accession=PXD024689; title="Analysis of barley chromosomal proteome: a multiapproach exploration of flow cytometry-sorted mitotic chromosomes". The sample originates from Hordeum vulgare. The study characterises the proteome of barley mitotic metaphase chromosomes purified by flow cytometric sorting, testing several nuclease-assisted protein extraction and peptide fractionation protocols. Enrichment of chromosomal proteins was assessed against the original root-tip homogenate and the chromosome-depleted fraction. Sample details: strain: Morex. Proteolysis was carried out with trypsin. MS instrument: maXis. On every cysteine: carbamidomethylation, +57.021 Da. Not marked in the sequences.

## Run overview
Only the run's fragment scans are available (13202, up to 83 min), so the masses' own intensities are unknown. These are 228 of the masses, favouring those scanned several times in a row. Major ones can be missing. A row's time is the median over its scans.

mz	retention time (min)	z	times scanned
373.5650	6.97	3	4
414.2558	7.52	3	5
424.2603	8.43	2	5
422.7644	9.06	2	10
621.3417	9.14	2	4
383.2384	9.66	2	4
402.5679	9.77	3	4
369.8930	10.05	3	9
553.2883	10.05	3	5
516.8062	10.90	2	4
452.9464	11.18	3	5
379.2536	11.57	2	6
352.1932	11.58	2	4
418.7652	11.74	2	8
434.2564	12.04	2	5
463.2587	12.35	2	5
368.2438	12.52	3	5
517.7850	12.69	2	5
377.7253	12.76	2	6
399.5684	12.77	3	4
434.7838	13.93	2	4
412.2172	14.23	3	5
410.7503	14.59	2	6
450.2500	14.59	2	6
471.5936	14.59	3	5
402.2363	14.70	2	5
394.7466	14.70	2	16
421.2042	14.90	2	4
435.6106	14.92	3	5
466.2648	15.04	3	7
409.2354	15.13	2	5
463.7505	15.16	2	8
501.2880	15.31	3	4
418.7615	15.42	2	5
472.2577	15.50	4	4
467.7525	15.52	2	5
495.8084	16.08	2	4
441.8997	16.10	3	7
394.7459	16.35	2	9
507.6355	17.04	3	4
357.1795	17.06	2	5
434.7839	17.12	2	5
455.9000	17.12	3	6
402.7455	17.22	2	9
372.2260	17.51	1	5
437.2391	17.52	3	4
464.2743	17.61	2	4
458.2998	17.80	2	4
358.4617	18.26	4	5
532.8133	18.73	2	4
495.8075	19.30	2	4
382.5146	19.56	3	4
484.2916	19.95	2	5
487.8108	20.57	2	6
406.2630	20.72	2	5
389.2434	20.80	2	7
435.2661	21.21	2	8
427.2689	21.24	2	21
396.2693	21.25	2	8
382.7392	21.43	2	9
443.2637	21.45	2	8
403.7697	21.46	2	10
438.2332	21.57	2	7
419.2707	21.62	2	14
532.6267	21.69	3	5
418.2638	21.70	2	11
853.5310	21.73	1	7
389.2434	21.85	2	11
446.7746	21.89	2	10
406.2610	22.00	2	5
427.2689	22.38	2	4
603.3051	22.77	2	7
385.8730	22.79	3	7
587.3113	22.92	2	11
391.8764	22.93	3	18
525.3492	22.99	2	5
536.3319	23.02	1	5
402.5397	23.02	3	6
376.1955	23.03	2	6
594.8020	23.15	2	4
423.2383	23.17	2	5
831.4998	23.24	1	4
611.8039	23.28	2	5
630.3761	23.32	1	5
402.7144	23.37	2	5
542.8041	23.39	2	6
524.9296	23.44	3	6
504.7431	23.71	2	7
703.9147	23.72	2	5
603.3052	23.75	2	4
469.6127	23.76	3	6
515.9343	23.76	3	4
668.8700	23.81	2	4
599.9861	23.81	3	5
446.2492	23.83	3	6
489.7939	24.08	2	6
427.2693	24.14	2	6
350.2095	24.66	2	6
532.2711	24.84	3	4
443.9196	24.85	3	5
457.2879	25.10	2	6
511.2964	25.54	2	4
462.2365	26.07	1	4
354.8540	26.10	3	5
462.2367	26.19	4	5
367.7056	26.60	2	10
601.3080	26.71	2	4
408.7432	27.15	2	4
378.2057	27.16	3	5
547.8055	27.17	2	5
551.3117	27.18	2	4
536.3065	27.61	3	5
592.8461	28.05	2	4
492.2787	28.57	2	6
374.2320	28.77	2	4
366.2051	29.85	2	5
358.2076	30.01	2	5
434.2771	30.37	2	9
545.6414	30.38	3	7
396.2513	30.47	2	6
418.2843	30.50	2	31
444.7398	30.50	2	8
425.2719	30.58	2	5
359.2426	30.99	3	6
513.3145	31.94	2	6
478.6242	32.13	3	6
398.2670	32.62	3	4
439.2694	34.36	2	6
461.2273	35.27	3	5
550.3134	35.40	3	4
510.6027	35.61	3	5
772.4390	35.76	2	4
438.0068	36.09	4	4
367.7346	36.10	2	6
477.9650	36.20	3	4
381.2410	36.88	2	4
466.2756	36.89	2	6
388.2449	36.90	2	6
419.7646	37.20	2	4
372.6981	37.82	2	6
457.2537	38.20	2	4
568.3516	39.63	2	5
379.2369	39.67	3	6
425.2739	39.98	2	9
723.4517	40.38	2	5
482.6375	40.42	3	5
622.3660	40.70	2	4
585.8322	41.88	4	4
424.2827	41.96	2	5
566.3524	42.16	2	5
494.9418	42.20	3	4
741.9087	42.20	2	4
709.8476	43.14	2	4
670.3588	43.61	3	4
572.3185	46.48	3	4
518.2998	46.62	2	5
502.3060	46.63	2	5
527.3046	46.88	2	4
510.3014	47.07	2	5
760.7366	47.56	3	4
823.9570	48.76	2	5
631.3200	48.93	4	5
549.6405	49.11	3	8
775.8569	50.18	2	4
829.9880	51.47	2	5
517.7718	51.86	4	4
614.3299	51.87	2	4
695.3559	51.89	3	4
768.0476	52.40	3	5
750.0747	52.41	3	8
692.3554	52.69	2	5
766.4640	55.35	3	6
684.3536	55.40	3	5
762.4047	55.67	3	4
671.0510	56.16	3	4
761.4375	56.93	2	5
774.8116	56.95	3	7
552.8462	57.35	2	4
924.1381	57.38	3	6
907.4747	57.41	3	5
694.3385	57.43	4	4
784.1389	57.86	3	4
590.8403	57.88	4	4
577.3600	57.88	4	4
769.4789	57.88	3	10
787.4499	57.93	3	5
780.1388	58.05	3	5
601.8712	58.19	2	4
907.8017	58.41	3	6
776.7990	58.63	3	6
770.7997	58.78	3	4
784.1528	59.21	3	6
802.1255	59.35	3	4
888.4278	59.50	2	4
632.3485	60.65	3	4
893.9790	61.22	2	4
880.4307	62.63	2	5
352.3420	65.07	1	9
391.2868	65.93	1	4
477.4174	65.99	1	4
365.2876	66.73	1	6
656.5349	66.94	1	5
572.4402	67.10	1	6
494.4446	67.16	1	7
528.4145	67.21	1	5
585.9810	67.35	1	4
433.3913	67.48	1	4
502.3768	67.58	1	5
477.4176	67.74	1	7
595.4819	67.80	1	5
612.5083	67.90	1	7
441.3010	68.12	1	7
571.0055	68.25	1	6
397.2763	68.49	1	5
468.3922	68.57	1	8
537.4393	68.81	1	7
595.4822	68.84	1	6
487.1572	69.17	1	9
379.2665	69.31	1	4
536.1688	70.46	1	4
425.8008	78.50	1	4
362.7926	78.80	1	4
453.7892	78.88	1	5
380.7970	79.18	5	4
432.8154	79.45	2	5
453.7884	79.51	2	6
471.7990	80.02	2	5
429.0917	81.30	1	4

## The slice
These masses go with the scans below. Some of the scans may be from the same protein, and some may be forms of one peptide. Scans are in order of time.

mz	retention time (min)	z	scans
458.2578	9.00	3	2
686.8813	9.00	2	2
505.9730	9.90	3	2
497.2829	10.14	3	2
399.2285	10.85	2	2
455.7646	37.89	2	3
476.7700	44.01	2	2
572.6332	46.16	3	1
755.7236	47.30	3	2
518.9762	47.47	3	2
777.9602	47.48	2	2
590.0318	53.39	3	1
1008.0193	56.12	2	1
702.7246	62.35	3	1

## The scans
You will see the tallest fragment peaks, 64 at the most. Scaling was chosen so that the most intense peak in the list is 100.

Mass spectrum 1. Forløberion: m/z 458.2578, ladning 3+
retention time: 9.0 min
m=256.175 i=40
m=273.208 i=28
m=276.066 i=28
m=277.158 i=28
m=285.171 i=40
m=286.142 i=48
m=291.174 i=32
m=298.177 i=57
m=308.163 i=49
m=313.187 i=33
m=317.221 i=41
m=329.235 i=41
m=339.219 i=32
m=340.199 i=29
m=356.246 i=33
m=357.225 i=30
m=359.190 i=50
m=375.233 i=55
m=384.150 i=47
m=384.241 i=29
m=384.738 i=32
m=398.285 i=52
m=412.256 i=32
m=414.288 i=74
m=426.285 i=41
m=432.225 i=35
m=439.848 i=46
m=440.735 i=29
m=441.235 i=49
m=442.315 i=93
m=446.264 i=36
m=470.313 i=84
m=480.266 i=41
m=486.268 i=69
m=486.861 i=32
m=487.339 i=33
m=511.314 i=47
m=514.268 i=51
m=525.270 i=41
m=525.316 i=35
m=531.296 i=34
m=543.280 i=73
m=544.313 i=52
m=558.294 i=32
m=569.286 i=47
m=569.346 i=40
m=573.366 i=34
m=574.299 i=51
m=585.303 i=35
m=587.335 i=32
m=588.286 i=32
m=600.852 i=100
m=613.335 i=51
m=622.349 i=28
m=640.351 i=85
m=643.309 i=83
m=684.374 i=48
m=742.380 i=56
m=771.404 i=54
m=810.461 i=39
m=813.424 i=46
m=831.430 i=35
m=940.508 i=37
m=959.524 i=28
Sequence: GDLKEVREEVAK - secure
Interpreted peaks: [(286.142, "b3"), (317.221, "y3"), (446.264, "y4"), (480.266, "y8(2+)"), (525.270, "b5-H2O"), (543.280, "b5"), (544.313, "y9(2+)"), (600.852, "y10(2+)"), (959.524, "y8")]

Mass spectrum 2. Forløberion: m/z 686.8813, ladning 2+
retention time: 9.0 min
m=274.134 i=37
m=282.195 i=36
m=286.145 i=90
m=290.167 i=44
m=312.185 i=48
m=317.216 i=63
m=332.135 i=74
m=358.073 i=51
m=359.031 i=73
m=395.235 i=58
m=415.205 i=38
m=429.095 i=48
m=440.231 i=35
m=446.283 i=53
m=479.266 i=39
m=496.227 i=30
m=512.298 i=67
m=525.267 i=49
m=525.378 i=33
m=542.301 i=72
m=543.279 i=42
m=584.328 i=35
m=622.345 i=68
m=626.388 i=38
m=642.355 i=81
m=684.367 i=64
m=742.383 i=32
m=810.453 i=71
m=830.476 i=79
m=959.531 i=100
Same neutral mass as scan 1, at another charge and at about the same time. Shared peaks include that scan's b3, b5, y3 and y8.
Sequence: GDLKEVREEVAK - probable
Interpreted peaks: [(286.145, "b3"), (317.216, "y3"), (525.267, "b5-H2O"), (543.279, "b5"), (642.355, "b6"), (830.476, "y7"), (959.531, "y8")]

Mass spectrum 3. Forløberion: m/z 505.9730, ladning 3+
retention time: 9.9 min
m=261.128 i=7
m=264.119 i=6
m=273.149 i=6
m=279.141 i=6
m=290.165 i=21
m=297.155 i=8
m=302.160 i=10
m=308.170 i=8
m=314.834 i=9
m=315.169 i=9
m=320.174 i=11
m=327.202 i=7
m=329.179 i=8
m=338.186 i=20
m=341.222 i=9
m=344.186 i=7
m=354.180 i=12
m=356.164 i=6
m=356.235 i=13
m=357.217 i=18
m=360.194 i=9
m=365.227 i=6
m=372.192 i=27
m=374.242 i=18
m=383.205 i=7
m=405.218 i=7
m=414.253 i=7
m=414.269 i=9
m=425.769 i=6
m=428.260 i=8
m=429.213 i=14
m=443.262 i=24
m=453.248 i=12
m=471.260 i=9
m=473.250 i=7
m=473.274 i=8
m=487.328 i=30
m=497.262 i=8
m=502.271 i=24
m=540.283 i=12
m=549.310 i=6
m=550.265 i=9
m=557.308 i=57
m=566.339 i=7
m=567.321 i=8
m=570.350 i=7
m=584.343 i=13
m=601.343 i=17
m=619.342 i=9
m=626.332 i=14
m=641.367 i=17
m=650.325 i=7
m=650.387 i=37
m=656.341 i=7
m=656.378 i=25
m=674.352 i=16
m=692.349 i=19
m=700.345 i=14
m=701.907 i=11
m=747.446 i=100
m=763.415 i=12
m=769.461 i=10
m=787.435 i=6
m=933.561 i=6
Sequence: IVNKEGKPYIQVK - secure
Interpreted peaks: [(297.155, "KEG-H2O internal"), (315.169, "KEG internal"), (327.202, "b3"), (341.222, "IQV internal"), (354.180, "NKE-H2O internal"), (357.217, "y3-NH3"), (372.192, "NKE internal"), (374.242, "y3"), (405.218, "YIQ internal"), (429.213, "NKEG internal"), (443.262, "KEGK internal"), (471.260, "VNKE internal"), (487.328, "y4"), (502.271, "PYIQ internal"), (566.339, "b5-H2O"), (567.321, "b5-NH3"), (584.343, "b5"), (641.367, "b6"), (650.387, "y5"), (701.907, "y12(2+)"), (747.446, "y6"), (769.461, "b7")]

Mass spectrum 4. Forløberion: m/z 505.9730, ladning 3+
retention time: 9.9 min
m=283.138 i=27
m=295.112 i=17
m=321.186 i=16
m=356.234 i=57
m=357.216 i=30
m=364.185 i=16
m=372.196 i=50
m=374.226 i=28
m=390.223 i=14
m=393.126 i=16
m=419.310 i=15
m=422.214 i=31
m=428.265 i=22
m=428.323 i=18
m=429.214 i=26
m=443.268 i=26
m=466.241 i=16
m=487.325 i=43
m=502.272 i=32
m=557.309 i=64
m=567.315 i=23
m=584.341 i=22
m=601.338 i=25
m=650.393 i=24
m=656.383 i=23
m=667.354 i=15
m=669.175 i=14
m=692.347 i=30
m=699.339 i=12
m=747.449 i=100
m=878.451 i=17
The same precursor as scan 3 and at about the same time. Shared peaks include scan 3's b5, y4, y5 and y6.
Sequence: IVNKEGKPYIQVK - probable
Interpreted peaks: [(321.186, "b6(2+)"), (356.234, "y3-H2O"), (357.216, "y3-NH3"), (374.226, "y6(2+)"), (429.214, "NKEG internal"), (487.325, "y4"), (502.272, "PYIQ internal"), (567.315, "b5-NH3"), (584.341, "b5"), (601.338, "PYIQV internal"), (650.393, "y5"), (747.449, "y6")]

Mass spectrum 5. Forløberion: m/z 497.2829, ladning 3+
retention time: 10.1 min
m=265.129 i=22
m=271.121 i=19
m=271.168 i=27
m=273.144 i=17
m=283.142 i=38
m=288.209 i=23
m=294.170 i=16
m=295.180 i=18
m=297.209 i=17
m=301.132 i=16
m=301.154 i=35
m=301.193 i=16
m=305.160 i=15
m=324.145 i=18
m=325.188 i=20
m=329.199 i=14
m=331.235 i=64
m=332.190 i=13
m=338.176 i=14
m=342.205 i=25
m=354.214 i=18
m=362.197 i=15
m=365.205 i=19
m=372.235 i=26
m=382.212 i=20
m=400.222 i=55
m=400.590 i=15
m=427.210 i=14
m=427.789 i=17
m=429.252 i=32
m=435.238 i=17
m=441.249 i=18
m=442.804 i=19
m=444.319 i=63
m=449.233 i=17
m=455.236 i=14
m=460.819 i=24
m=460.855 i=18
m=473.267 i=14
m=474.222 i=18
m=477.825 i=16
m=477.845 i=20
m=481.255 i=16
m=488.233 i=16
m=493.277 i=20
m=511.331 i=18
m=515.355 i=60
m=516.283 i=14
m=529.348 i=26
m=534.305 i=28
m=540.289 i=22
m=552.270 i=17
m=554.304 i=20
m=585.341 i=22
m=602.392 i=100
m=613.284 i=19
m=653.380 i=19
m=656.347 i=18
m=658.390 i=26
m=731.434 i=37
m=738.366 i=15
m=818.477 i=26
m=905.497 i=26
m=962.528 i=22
Sequence: KGDKVGSSESALLAK - secure
Interpreted peaks: [(283.142, "b3-H2O"), (301.154, "b3"), (331.235, "y3"), (400.222, "GDKV internal"), (429.252, "b4"), (444.319, "y4"), (488.233, "b10(2+)"), (515.355, "y5"), (585.341, "b6"), (602.392, "y6"), (731.434, "y7"), (818.477, "y8"), (905.497, "y9"), (962.528, "y10")]

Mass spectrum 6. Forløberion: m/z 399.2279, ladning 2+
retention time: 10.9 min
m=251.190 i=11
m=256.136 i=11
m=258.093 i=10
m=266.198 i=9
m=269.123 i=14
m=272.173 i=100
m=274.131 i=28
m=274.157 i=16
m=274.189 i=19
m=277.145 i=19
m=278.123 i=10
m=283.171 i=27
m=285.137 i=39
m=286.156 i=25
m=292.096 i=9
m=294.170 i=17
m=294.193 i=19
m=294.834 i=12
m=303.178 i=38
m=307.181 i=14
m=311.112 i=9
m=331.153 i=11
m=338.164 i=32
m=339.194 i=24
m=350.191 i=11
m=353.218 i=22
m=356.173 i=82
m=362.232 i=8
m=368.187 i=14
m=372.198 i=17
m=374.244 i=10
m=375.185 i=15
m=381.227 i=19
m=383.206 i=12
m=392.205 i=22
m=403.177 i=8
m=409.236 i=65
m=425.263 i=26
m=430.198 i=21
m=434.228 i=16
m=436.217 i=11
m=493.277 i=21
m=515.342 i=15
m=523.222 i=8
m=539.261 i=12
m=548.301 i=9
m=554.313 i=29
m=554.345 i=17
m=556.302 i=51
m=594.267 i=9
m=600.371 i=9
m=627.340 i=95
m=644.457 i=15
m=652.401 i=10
Sequence: GLAFHPR - favoured
Interpreted peaks: [(272.173, "y2"), (356.173, "AFH internal"), (392.205, "y3-NH3"), (409.236, "y3"), (556.302, "y4"), (627.340, "y5")]

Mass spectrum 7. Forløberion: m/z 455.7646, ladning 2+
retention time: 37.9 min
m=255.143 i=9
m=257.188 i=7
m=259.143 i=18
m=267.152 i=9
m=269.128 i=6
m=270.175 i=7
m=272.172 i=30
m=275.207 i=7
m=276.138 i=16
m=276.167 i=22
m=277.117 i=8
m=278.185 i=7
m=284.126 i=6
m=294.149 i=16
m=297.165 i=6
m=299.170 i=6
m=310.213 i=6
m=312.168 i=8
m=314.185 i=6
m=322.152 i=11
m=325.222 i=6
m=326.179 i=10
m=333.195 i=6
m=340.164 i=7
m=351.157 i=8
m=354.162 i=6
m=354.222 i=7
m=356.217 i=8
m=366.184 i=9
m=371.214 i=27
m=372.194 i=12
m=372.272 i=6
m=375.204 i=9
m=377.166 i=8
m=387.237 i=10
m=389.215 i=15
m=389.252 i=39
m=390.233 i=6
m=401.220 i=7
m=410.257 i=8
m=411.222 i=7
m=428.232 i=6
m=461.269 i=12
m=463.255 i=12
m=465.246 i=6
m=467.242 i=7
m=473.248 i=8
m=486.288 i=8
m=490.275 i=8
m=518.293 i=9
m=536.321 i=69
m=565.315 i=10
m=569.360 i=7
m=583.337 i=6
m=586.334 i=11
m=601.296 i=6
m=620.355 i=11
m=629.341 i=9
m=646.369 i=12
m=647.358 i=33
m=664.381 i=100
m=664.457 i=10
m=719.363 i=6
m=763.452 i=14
Sequence: FVQFLTR - secure
Interpreted peaks: [(259.143, "y2-NH3"), (276.167, "y2"), (375.204, "b3"), (389.252, "y3"), (536.321, "y4"), (646.369, "y5-H2O"), (647.358, "y5-NH3"), (664.381, "y5"), (763.452, "y6")]

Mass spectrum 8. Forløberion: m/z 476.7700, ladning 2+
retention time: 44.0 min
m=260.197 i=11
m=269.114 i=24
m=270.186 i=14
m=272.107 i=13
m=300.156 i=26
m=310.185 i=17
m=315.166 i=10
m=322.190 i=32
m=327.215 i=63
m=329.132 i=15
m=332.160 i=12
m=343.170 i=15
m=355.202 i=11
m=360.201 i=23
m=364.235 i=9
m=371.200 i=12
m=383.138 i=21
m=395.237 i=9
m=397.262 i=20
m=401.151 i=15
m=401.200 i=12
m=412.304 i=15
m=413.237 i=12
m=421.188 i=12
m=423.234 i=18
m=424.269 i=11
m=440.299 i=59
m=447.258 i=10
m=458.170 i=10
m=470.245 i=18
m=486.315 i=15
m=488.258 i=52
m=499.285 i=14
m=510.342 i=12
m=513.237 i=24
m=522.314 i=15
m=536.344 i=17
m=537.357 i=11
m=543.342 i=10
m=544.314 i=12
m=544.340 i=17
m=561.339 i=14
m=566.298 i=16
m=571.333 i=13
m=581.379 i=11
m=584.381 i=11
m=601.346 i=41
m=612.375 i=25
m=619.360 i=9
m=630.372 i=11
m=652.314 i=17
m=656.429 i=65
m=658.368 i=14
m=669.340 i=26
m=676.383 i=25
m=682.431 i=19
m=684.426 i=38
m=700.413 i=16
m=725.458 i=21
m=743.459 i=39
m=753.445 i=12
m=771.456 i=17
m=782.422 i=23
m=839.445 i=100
Sequence: LGIRPFSY - secure
Interpreted peaks: [(269.114, "y2"), (327.215, "GIR internal"), (332.160, "PFS internal"), (412.304, "a4"), (424.269, "GIRP internal"), (440.299, "b4"), (513.237, "y4"), (537.357, "b5"), (652.314, "y5-NH3"), (656.429, "a6"), (669.340, "y5"), (684.426, "b6"), (743.459, "a7"), (753.445, "b7-H2O"), (771.456, "b7"), (782.422, "y6"), (839.445, "y7")]

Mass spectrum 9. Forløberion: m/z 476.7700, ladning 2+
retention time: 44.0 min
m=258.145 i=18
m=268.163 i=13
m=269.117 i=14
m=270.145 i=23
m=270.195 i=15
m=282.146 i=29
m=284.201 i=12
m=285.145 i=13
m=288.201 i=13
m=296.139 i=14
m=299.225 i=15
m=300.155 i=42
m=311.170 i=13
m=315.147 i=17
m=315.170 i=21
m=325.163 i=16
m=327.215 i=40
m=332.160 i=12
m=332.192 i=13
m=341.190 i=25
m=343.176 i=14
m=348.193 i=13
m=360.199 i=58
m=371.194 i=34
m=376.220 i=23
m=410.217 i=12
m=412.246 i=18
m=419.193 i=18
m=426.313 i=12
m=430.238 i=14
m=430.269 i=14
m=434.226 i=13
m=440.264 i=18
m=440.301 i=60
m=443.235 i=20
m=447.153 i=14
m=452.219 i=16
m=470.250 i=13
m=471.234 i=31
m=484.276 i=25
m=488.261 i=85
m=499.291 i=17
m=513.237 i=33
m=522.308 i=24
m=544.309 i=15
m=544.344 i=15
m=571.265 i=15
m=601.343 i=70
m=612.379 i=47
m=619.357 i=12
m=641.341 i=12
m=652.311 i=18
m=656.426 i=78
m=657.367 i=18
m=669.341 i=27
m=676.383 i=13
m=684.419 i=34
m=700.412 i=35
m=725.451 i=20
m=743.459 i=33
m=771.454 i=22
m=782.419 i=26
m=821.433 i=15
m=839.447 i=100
The same precursor as scan 8 and at about the same time. The peaks in common include that scan's b4, b6, b7, y2, y4, y5, y6 and y7.
Sequence: LGIRPFSY - secure
Interpreted peaks: [(269.117, "y2"), (284.201, "b3"), (327.215, "GIR internal"), (332.160, "PFS internal"), (440.301, "b4"), (513.237, "y4"), (652.311, "y5-NH3"), (656.426, "a6"), (669.341, "y5"), (684.419, "b6"), (743.459, "a7"), (771.454, "b7"), (782.419, "y6"), (821.433, "y7-H2O"), (839.447, "y7")]

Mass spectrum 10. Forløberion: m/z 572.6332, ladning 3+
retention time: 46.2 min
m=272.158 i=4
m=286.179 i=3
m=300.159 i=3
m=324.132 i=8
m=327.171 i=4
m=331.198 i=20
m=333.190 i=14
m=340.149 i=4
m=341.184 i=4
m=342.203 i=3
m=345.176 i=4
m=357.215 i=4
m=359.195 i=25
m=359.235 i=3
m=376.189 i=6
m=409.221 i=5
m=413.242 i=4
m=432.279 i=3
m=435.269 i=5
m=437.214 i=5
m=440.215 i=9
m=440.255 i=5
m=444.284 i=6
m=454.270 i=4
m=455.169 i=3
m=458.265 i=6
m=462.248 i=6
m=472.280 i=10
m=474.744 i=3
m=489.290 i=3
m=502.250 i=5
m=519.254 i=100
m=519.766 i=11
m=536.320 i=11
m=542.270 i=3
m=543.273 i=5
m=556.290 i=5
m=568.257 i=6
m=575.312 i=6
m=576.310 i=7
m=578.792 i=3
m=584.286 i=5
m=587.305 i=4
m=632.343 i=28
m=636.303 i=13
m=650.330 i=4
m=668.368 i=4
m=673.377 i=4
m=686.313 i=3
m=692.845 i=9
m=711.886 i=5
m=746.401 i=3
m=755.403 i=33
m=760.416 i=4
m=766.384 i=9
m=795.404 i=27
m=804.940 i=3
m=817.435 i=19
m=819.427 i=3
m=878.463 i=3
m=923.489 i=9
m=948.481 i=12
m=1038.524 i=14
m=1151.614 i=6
Sequence: ALFLDAHMGSHTFLR - secure
Interpreted peaks: [(409.221, "y7(2+)"), (435.269, "y3"), (474.744, "y8(2+)"), (536.320, "y4"), (543.273, "y9(2+)"), (578.792, "y10(2+)"), (636.303, "y11(2+)"), (673.377, "y5"), (692.845, "y12(2+)"), (760.416, "y6"), (766.384, "y13(2+)"), (817.435, "y7"), (948.481, "y8")]

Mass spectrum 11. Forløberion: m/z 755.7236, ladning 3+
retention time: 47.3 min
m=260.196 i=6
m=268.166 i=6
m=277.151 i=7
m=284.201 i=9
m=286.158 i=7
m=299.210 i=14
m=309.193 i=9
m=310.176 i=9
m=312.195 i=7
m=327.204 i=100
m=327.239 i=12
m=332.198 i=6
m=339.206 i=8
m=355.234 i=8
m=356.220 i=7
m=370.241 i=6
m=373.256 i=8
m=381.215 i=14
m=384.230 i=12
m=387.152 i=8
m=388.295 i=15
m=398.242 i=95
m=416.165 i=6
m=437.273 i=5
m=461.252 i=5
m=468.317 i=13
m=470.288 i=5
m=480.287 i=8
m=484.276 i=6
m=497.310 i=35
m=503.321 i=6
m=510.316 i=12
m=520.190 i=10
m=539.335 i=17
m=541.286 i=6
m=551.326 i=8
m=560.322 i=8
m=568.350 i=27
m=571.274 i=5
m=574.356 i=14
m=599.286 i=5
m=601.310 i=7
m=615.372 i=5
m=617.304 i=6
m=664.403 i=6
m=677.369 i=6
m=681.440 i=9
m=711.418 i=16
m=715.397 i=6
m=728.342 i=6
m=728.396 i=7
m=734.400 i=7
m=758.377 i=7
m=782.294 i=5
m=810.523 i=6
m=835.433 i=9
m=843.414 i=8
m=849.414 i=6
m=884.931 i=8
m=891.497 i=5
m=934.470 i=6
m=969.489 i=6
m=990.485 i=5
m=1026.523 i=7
Sequence: NVLAVALETDYSYDHADKIK - secure
Interpreted peaks: [(260.196, "y2"), (299.210, "a3"), (309.193, "b3-H2O"), (310.176, "b3-NH3"), (327.204, "b3"), (355.234, "LAVA internal"), (356.220, "y6(2+)"), (381.215, "b4-NH3"), (388.295, "y3"), (398.242, "b4"), (480.287, "b5-NH3"), (497.310, "b5"), (503.321, "y4"), (551.326, "b6-NH3"), (568.350, "b6"), (574.356, "y5"), (664.403, "b7-NH3"), (681.440, "b7"), (711.418, "y6"), (728.342, "y12(2+)"), (849.414, "y14(2+)"), (884.931, "y15(2+)"), (934.470, "y16(2+)"), (1026.523, "y18(2+)")]

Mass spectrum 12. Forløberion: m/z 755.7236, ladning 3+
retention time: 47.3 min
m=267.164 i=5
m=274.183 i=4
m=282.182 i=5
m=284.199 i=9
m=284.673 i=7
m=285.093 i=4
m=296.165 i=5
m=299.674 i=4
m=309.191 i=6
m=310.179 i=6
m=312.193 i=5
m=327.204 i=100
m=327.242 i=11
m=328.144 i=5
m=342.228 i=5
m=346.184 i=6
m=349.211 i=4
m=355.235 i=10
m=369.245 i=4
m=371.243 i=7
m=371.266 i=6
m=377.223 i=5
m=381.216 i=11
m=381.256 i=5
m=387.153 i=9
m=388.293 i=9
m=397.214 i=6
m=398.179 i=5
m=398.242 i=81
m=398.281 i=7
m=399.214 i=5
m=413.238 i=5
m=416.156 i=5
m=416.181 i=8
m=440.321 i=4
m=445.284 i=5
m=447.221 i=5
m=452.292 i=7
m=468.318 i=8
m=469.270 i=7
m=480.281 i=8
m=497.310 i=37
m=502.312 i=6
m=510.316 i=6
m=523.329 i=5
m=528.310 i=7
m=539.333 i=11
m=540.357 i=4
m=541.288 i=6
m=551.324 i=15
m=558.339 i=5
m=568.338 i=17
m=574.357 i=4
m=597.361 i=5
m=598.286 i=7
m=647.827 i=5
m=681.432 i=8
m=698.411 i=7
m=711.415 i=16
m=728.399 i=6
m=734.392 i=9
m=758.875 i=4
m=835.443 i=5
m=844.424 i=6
The same precursor as scan 11 and at about the same time. Shared peaks include scan 11's b3, b4, b5, b7, y3, y5 and y6.
Sequence: NVLAVALETDYSYDHADKIK - probable
Interpreted peaks: [(284.199, "VLA internal"), (309.191, "b3-H2O"), (310.179, "b3-NH3"), (327.204, "b3"), (355.235, "LAVA internal"), (371.266, "y3-NH3"), (381.216, "b4-NH3"), (388.293, "y3"), (398.242, "b4"), (413.238, "VALE internal"), (416.156, "YDH internal"), (480.281, "b5-NH3"), (497.310, "b5"), (551.324, "b6-NH3"), (574.357, "y5"), (681.432, "b7"), (711.415, "y6")]

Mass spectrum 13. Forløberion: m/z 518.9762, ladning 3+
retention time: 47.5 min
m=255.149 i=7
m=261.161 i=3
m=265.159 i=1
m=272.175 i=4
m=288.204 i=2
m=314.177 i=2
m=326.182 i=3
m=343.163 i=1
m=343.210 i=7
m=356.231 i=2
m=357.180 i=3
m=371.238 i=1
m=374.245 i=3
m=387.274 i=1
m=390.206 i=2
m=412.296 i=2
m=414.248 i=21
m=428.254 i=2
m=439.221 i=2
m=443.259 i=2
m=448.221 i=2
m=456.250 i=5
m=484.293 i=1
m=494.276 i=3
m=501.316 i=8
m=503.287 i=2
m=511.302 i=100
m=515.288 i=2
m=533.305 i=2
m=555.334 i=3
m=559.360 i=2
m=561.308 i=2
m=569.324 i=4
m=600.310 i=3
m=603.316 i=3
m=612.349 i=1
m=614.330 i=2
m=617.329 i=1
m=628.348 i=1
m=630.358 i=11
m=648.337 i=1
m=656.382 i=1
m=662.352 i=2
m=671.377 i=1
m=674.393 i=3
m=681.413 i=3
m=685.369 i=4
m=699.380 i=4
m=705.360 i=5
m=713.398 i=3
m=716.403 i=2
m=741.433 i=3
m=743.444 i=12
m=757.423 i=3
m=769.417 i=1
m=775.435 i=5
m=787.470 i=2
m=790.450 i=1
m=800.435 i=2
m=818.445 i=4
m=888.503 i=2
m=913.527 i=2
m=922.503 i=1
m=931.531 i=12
Sequence: LLGKFDLSGIPAAPR - secure
Interpreted peaks: [(255.149, "y2-NH3"), (272.175, "y2"), (326.182, "y3-NH3"), (343.210, "y3"), (412.296, "b4"), (414.248, "y4"), (448.221, "GKFD internal"), (494.276, "y5-NH3"), (511.302, "y5"), (559.360, "b5"), (656.382, "b6-H2O"), (674.393, "b6"), (681.413, "y7"), (787.470, "b7"), (913.527, "b9-H2O"), (931.531, "b9")]

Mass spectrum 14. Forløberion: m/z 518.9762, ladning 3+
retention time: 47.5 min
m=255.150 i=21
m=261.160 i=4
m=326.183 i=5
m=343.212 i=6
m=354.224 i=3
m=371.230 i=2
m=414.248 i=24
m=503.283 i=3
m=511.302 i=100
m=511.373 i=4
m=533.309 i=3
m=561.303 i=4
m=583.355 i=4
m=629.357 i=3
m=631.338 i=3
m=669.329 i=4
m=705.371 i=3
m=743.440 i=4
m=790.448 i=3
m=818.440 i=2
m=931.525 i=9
The same precursor as scan 13 and at about the same time. Recurring here: that scan's b9, y3, y4 and y5.
Sequence: LLGKFDLSGIPAAPR - probable
Interpreted peaks: [(255.150, "y2-NH3"), (326.183, "y3-NH3"), (343.212, "y3"), (371.230, "LSGI internal"), (414.248, "y4"), (511.302, "y5"), (931.525, "b9")]

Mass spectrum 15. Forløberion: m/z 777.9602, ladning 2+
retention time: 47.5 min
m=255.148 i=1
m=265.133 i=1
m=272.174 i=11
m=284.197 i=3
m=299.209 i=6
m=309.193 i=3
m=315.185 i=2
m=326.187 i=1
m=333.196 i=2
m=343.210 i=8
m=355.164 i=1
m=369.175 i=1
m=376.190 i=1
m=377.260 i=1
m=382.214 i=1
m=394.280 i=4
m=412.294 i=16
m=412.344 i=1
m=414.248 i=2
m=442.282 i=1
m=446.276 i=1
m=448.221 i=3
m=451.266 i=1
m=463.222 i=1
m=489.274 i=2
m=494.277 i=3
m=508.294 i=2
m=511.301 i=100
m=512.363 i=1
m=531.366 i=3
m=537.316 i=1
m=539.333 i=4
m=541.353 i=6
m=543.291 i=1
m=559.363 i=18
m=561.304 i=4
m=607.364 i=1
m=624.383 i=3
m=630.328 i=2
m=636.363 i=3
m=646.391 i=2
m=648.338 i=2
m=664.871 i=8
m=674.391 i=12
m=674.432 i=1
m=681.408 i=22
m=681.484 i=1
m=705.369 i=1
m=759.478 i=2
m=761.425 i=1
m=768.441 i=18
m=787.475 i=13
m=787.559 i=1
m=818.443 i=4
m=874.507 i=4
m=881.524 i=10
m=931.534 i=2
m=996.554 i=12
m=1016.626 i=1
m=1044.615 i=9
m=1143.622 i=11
Same neutral mass as scan 13, at another charge and at about the same time. The peaks in common include that scan's b6, b7, b9, y2, y3, y4, y5 and y7.
Sequence: LLGKFDLSGIPAAPR - secure
Interpreted peaks: [(255.148, "y2-NH3"), (272.174, "y2"), (284.197, "b3"), (299.209, "LGK internal"), (326.187, "y3-NH3"), (333.196, "GKF internal"), (343.210, "y3"), (376.190, "FDL internal"), (394.280, "b4-H2O"), (412.294, "b4"), (414.248, "y4"), (446.276, "LGKF internal"), (448.221, "GKFD internal"), (463.222, "FDLS internal"), (494.277, "y5-NH3"), (511.301, "y5"), (531.366, "a5"), (541.353, "b5-H2O"), (559.363, "b5"), (607.364, "y6-NH3"), (624.383, "y6"), (636.363, "y12(2+)"), (646.391, "a6"), (664.871, "y13(2+)"), (674.391, "b6"), (681.408, "y7"), (759.478, "a7"), (768.441, "y8"), (787.475, "b7"), (874.507, "b8"), (881.524, "y9"), (931.534, "b9"), (996.554, "y10"), (1016.626, "a10"), (1044.615, "b10"), (1143.622, "y11")]

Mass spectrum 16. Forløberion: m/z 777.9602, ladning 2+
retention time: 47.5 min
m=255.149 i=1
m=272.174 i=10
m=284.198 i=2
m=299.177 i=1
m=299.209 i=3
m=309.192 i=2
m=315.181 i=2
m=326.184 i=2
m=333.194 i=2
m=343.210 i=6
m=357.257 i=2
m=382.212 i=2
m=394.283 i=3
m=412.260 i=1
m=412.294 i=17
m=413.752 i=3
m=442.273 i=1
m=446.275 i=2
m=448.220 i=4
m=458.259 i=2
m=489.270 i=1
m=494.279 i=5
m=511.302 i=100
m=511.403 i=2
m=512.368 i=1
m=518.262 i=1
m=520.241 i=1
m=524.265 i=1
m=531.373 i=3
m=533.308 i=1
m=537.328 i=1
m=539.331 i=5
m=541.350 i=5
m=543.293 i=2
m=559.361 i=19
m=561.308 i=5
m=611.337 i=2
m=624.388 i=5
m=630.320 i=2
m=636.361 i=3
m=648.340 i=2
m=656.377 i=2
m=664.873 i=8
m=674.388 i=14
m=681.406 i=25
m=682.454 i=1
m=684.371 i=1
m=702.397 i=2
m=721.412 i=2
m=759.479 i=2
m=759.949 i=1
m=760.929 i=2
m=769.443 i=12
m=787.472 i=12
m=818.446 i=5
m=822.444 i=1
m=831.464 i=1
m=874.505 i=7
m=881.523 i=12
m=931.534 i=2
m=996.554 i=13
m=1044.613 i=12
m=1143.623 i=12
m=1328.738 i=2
The same precursor as scan 15 and at about the same time. Shared peaks include scan 15's y5, y6, y7, y9, y10, y11, y12(2+) and y13(2+).
Sequence: LLGKFDLSGIPAAPR - secure
Interpreted peaks: [(255.149, "y2-NH3"), (272.174, "y2"), (284.198, "b3"), (299.209, "LGK internal"), (326.184, "y3-NH3"), (333.194, "GKF internal"), (343.210, "y3"), (394.283, "b4-H2O"), (412.294, "b4"), (446.275, "LGKF internal"), (448.220, "GKFD internal"), (494.279, "y5-NH3"), (511.302, "y5"), (541.350, "b5-H2O"), (559.361, "b5"), (624.388, "y6"), (636.361, "y12(2+)"), (656.377, "b6-H2O"), (664.873, "y13(2+)"), (674.388, "b6"), (681.406, "y7"), (721.412, "y14(2+)"), (759.479, "a7"), (769.443, "prec-NH3(2+)"), (787.472, "b7"), (874.505, "b8"), (881.523, "y9"), (931.534, "b9"), (996.554, "y10"), (1044.613, "b10"), (1143.623, "y11"), (1328.738, "y13")]

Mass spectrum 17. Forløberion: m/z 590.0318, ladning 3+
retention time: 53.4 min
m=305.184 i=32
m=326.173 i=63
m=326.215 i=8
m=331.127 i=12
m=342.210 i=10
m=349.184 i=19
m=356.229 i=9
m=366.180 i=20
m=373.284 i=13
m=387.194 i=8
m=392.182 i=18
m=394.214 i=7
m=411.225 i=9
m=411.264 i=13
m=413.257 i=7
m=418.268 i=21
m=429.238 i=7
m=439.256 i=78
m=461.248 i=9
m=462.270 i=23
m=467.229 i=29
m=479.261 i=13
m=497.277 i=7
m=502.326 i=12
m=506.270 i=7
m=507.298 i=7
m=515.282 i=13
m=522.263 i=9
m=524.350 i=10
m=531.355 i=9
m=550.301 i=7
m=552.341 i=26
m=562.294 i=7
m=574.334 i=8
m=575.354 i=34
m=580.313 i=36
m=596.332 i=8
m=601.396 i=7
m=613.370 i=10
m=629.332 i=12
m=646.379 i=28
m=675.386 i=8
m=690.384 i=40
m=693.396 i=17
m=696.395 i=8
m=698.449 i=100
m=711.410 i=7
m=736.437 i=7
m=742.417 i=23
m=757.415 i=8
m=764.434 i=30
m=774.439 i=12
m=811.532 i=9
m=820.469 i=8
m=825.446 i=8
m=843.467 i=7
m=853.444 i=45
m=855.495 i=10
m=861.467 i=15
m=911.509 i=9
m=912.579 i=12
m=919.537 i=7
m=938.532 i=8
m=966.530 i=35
Sequence: INKGTVEITIPVELIK selected as M+1 - secure
Interpreted peaks: [(326.173, "PVE internal"), (356.229, "b3"), (373.284, "y3"), (411.264, "TIPV internal"), (413.257, "b4"), (439.256, "IPVE internal"), (497.277, "b5-NH3"), (502.326, "y4"), (552.341, "PVELI internal"), (601.396, "y5"), (613.370, "b6"), (698.449, "y6"), (742.417, "b7"), (811.532, "y7"), (855.495, "b8"), (912.579, "y8"), (938.532, "b9-H2O")]

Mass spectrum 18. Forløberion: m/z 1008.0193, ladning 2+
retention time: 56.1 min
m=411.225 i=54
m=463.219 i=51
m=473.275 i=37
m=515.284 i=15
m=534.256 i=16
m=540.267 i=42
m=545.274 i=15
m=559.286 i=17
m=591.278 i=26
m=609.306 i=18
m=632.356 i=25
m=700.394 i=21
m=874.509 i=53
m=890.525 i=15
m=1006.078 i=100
Sequence: IAYDQKLCQLLEEYTK - probable
Interpreted peaks: [(411.225, "y3"), (463.219, "b4"), (540.267, "y4"), (591.278, "b5")]

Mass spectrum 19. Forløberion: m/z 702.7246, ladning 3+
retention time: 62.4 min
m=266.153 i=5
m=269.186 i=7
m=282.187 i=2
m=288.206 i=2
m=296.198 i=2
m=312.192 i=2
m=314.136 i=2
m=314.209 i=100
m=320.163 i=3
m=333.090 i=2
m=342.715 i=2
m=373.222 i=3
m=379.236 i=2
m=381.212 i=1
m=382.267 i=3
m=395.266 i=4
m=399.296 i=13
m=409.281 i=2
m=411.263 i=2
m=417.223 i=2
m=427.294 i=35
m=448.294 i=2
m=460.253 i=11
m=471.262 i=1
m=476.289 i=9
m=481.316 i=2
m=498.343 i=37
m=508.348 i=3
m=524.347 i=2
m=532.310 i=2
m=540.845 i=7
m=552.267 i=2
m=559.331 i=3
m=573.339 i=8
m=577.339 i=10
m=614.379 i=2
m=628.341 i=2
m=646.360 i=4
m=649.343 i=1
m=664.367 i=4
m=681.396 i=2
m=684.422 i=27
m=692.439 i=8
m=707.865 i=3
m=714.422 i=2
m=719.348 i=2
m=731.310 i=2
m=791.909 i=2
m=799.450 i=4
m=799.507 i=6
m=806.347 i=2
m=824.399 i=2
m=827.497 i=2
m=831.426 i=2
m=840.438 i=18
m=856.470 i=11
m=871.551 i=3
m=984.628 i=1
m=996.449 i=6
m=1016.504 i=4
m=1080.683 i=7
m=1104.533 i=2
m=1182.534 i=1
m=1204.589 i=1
Sequence: SLLIPPAPLTSCGDWPLLR - secure
Interpreted peaks: [(266.153, "PPA internal"), (288.206, "y2"), (296.198, "b3-H2O"), (312.192, "PLT internal"), (314.209, "b3"), (333.090, "CGD internal"), (342.715, "y5(2+)"), (379.236, "IPPA internal"), (399.296, "a4"), (409.281, "b4-H2O"), (427.294, "b4"), (476.289, "PPAPL internal"), (481.316, "y4-NH3"), (498.343, "y4"), (524.347, "b5"), (552.267, "y9(2+)"), (577.339, "PPAPLT internal"), (684.422, "y5"), (692.439, "b7"), (707.865, "y12(2+)"), (791.909, "y14(2+)"), (799.450, "y6"), (831.426, "y15-H2O(2+)"), (840.438, "y15(2+)"), (856.470, "y7"), (1016.504, "y8"), (1204.589, "y10")]

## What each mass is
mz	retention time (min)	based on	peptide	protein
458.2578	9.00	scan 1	GDLKEVREEVAK	60S acidic ribosomal protein P0 (F2DBD4)
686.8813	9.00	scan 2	GDLKEVREEVAK	60S acidic ribosomal protein P0 (F2DBD4)
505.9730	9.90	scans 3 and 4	IVNKEGKPYIQVK	Predicted protein (F2CS54)
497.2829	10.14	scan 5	KGDKVGSSESALLAK	60S acidic ribosomal protein P0 (F2DBD4)
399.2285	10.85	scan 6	GLAFHPR (uncertain)	Coatomer subunit alpha (Q6RYF4), if the peptide is right
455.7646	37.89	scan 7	FVQFLTR	Importin subunit alpha (A0A287KQT4)
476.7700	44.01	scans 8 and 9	LGIRPFSY	60S acidic ribosomal protein P0 (F2DBD4)
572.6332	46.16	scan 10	ALFLDAHMGSHTFLR	Coatomer subunit alpha (Q6RYF4)
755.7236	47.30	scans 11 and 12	NVLAVALETDYSYDHADKIK	60S acidic ribosomal protein P0 (F2DBD4)
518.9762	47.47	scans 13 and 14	LLGKFDLSGIPAAPR	Predicted protein (F2CS54)
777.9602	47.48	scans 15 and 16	LLGKFDLSGIPAAPR	Predicted protein (F2CS54)
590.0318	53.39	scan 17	INKGTVEITIPVELIK selected as M+1	60S acidic ribosomal protein P0 (F2DBD4)
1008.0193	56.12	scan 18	IAYDQKLCQLLEEYTK	60S acidic ribosomal protein P0 (F2DBD4)
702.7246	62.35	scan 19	SLLIPPAPLTSCGDWPLLR	Coatomer subunit alpha (Q6RYF4)

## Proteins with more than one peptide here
- Scans 1, 2, 5, 8, 9, 11, 12, 17 and 18: 6 peptides of 60S acidic ribosomal protein P0 (F2DBD4). These scans cover residues 12-27, 96-107, 150-188 and 250-269 of its 320 residues.
- Scans 3, 4, 13, 14, 15 and 16: 2 peptides of Predicted protein (F2CS54). These scans cover residues 123-135 and 484-498 of its 665 residues.
- Scans 10 and 19: 2 peptides of Coatomer subunit alpha (LOC123449996, Q6RYF4). These scans cover residues 794-812 and 954-968 of its 1218 residues. Scan 6 may belong here too.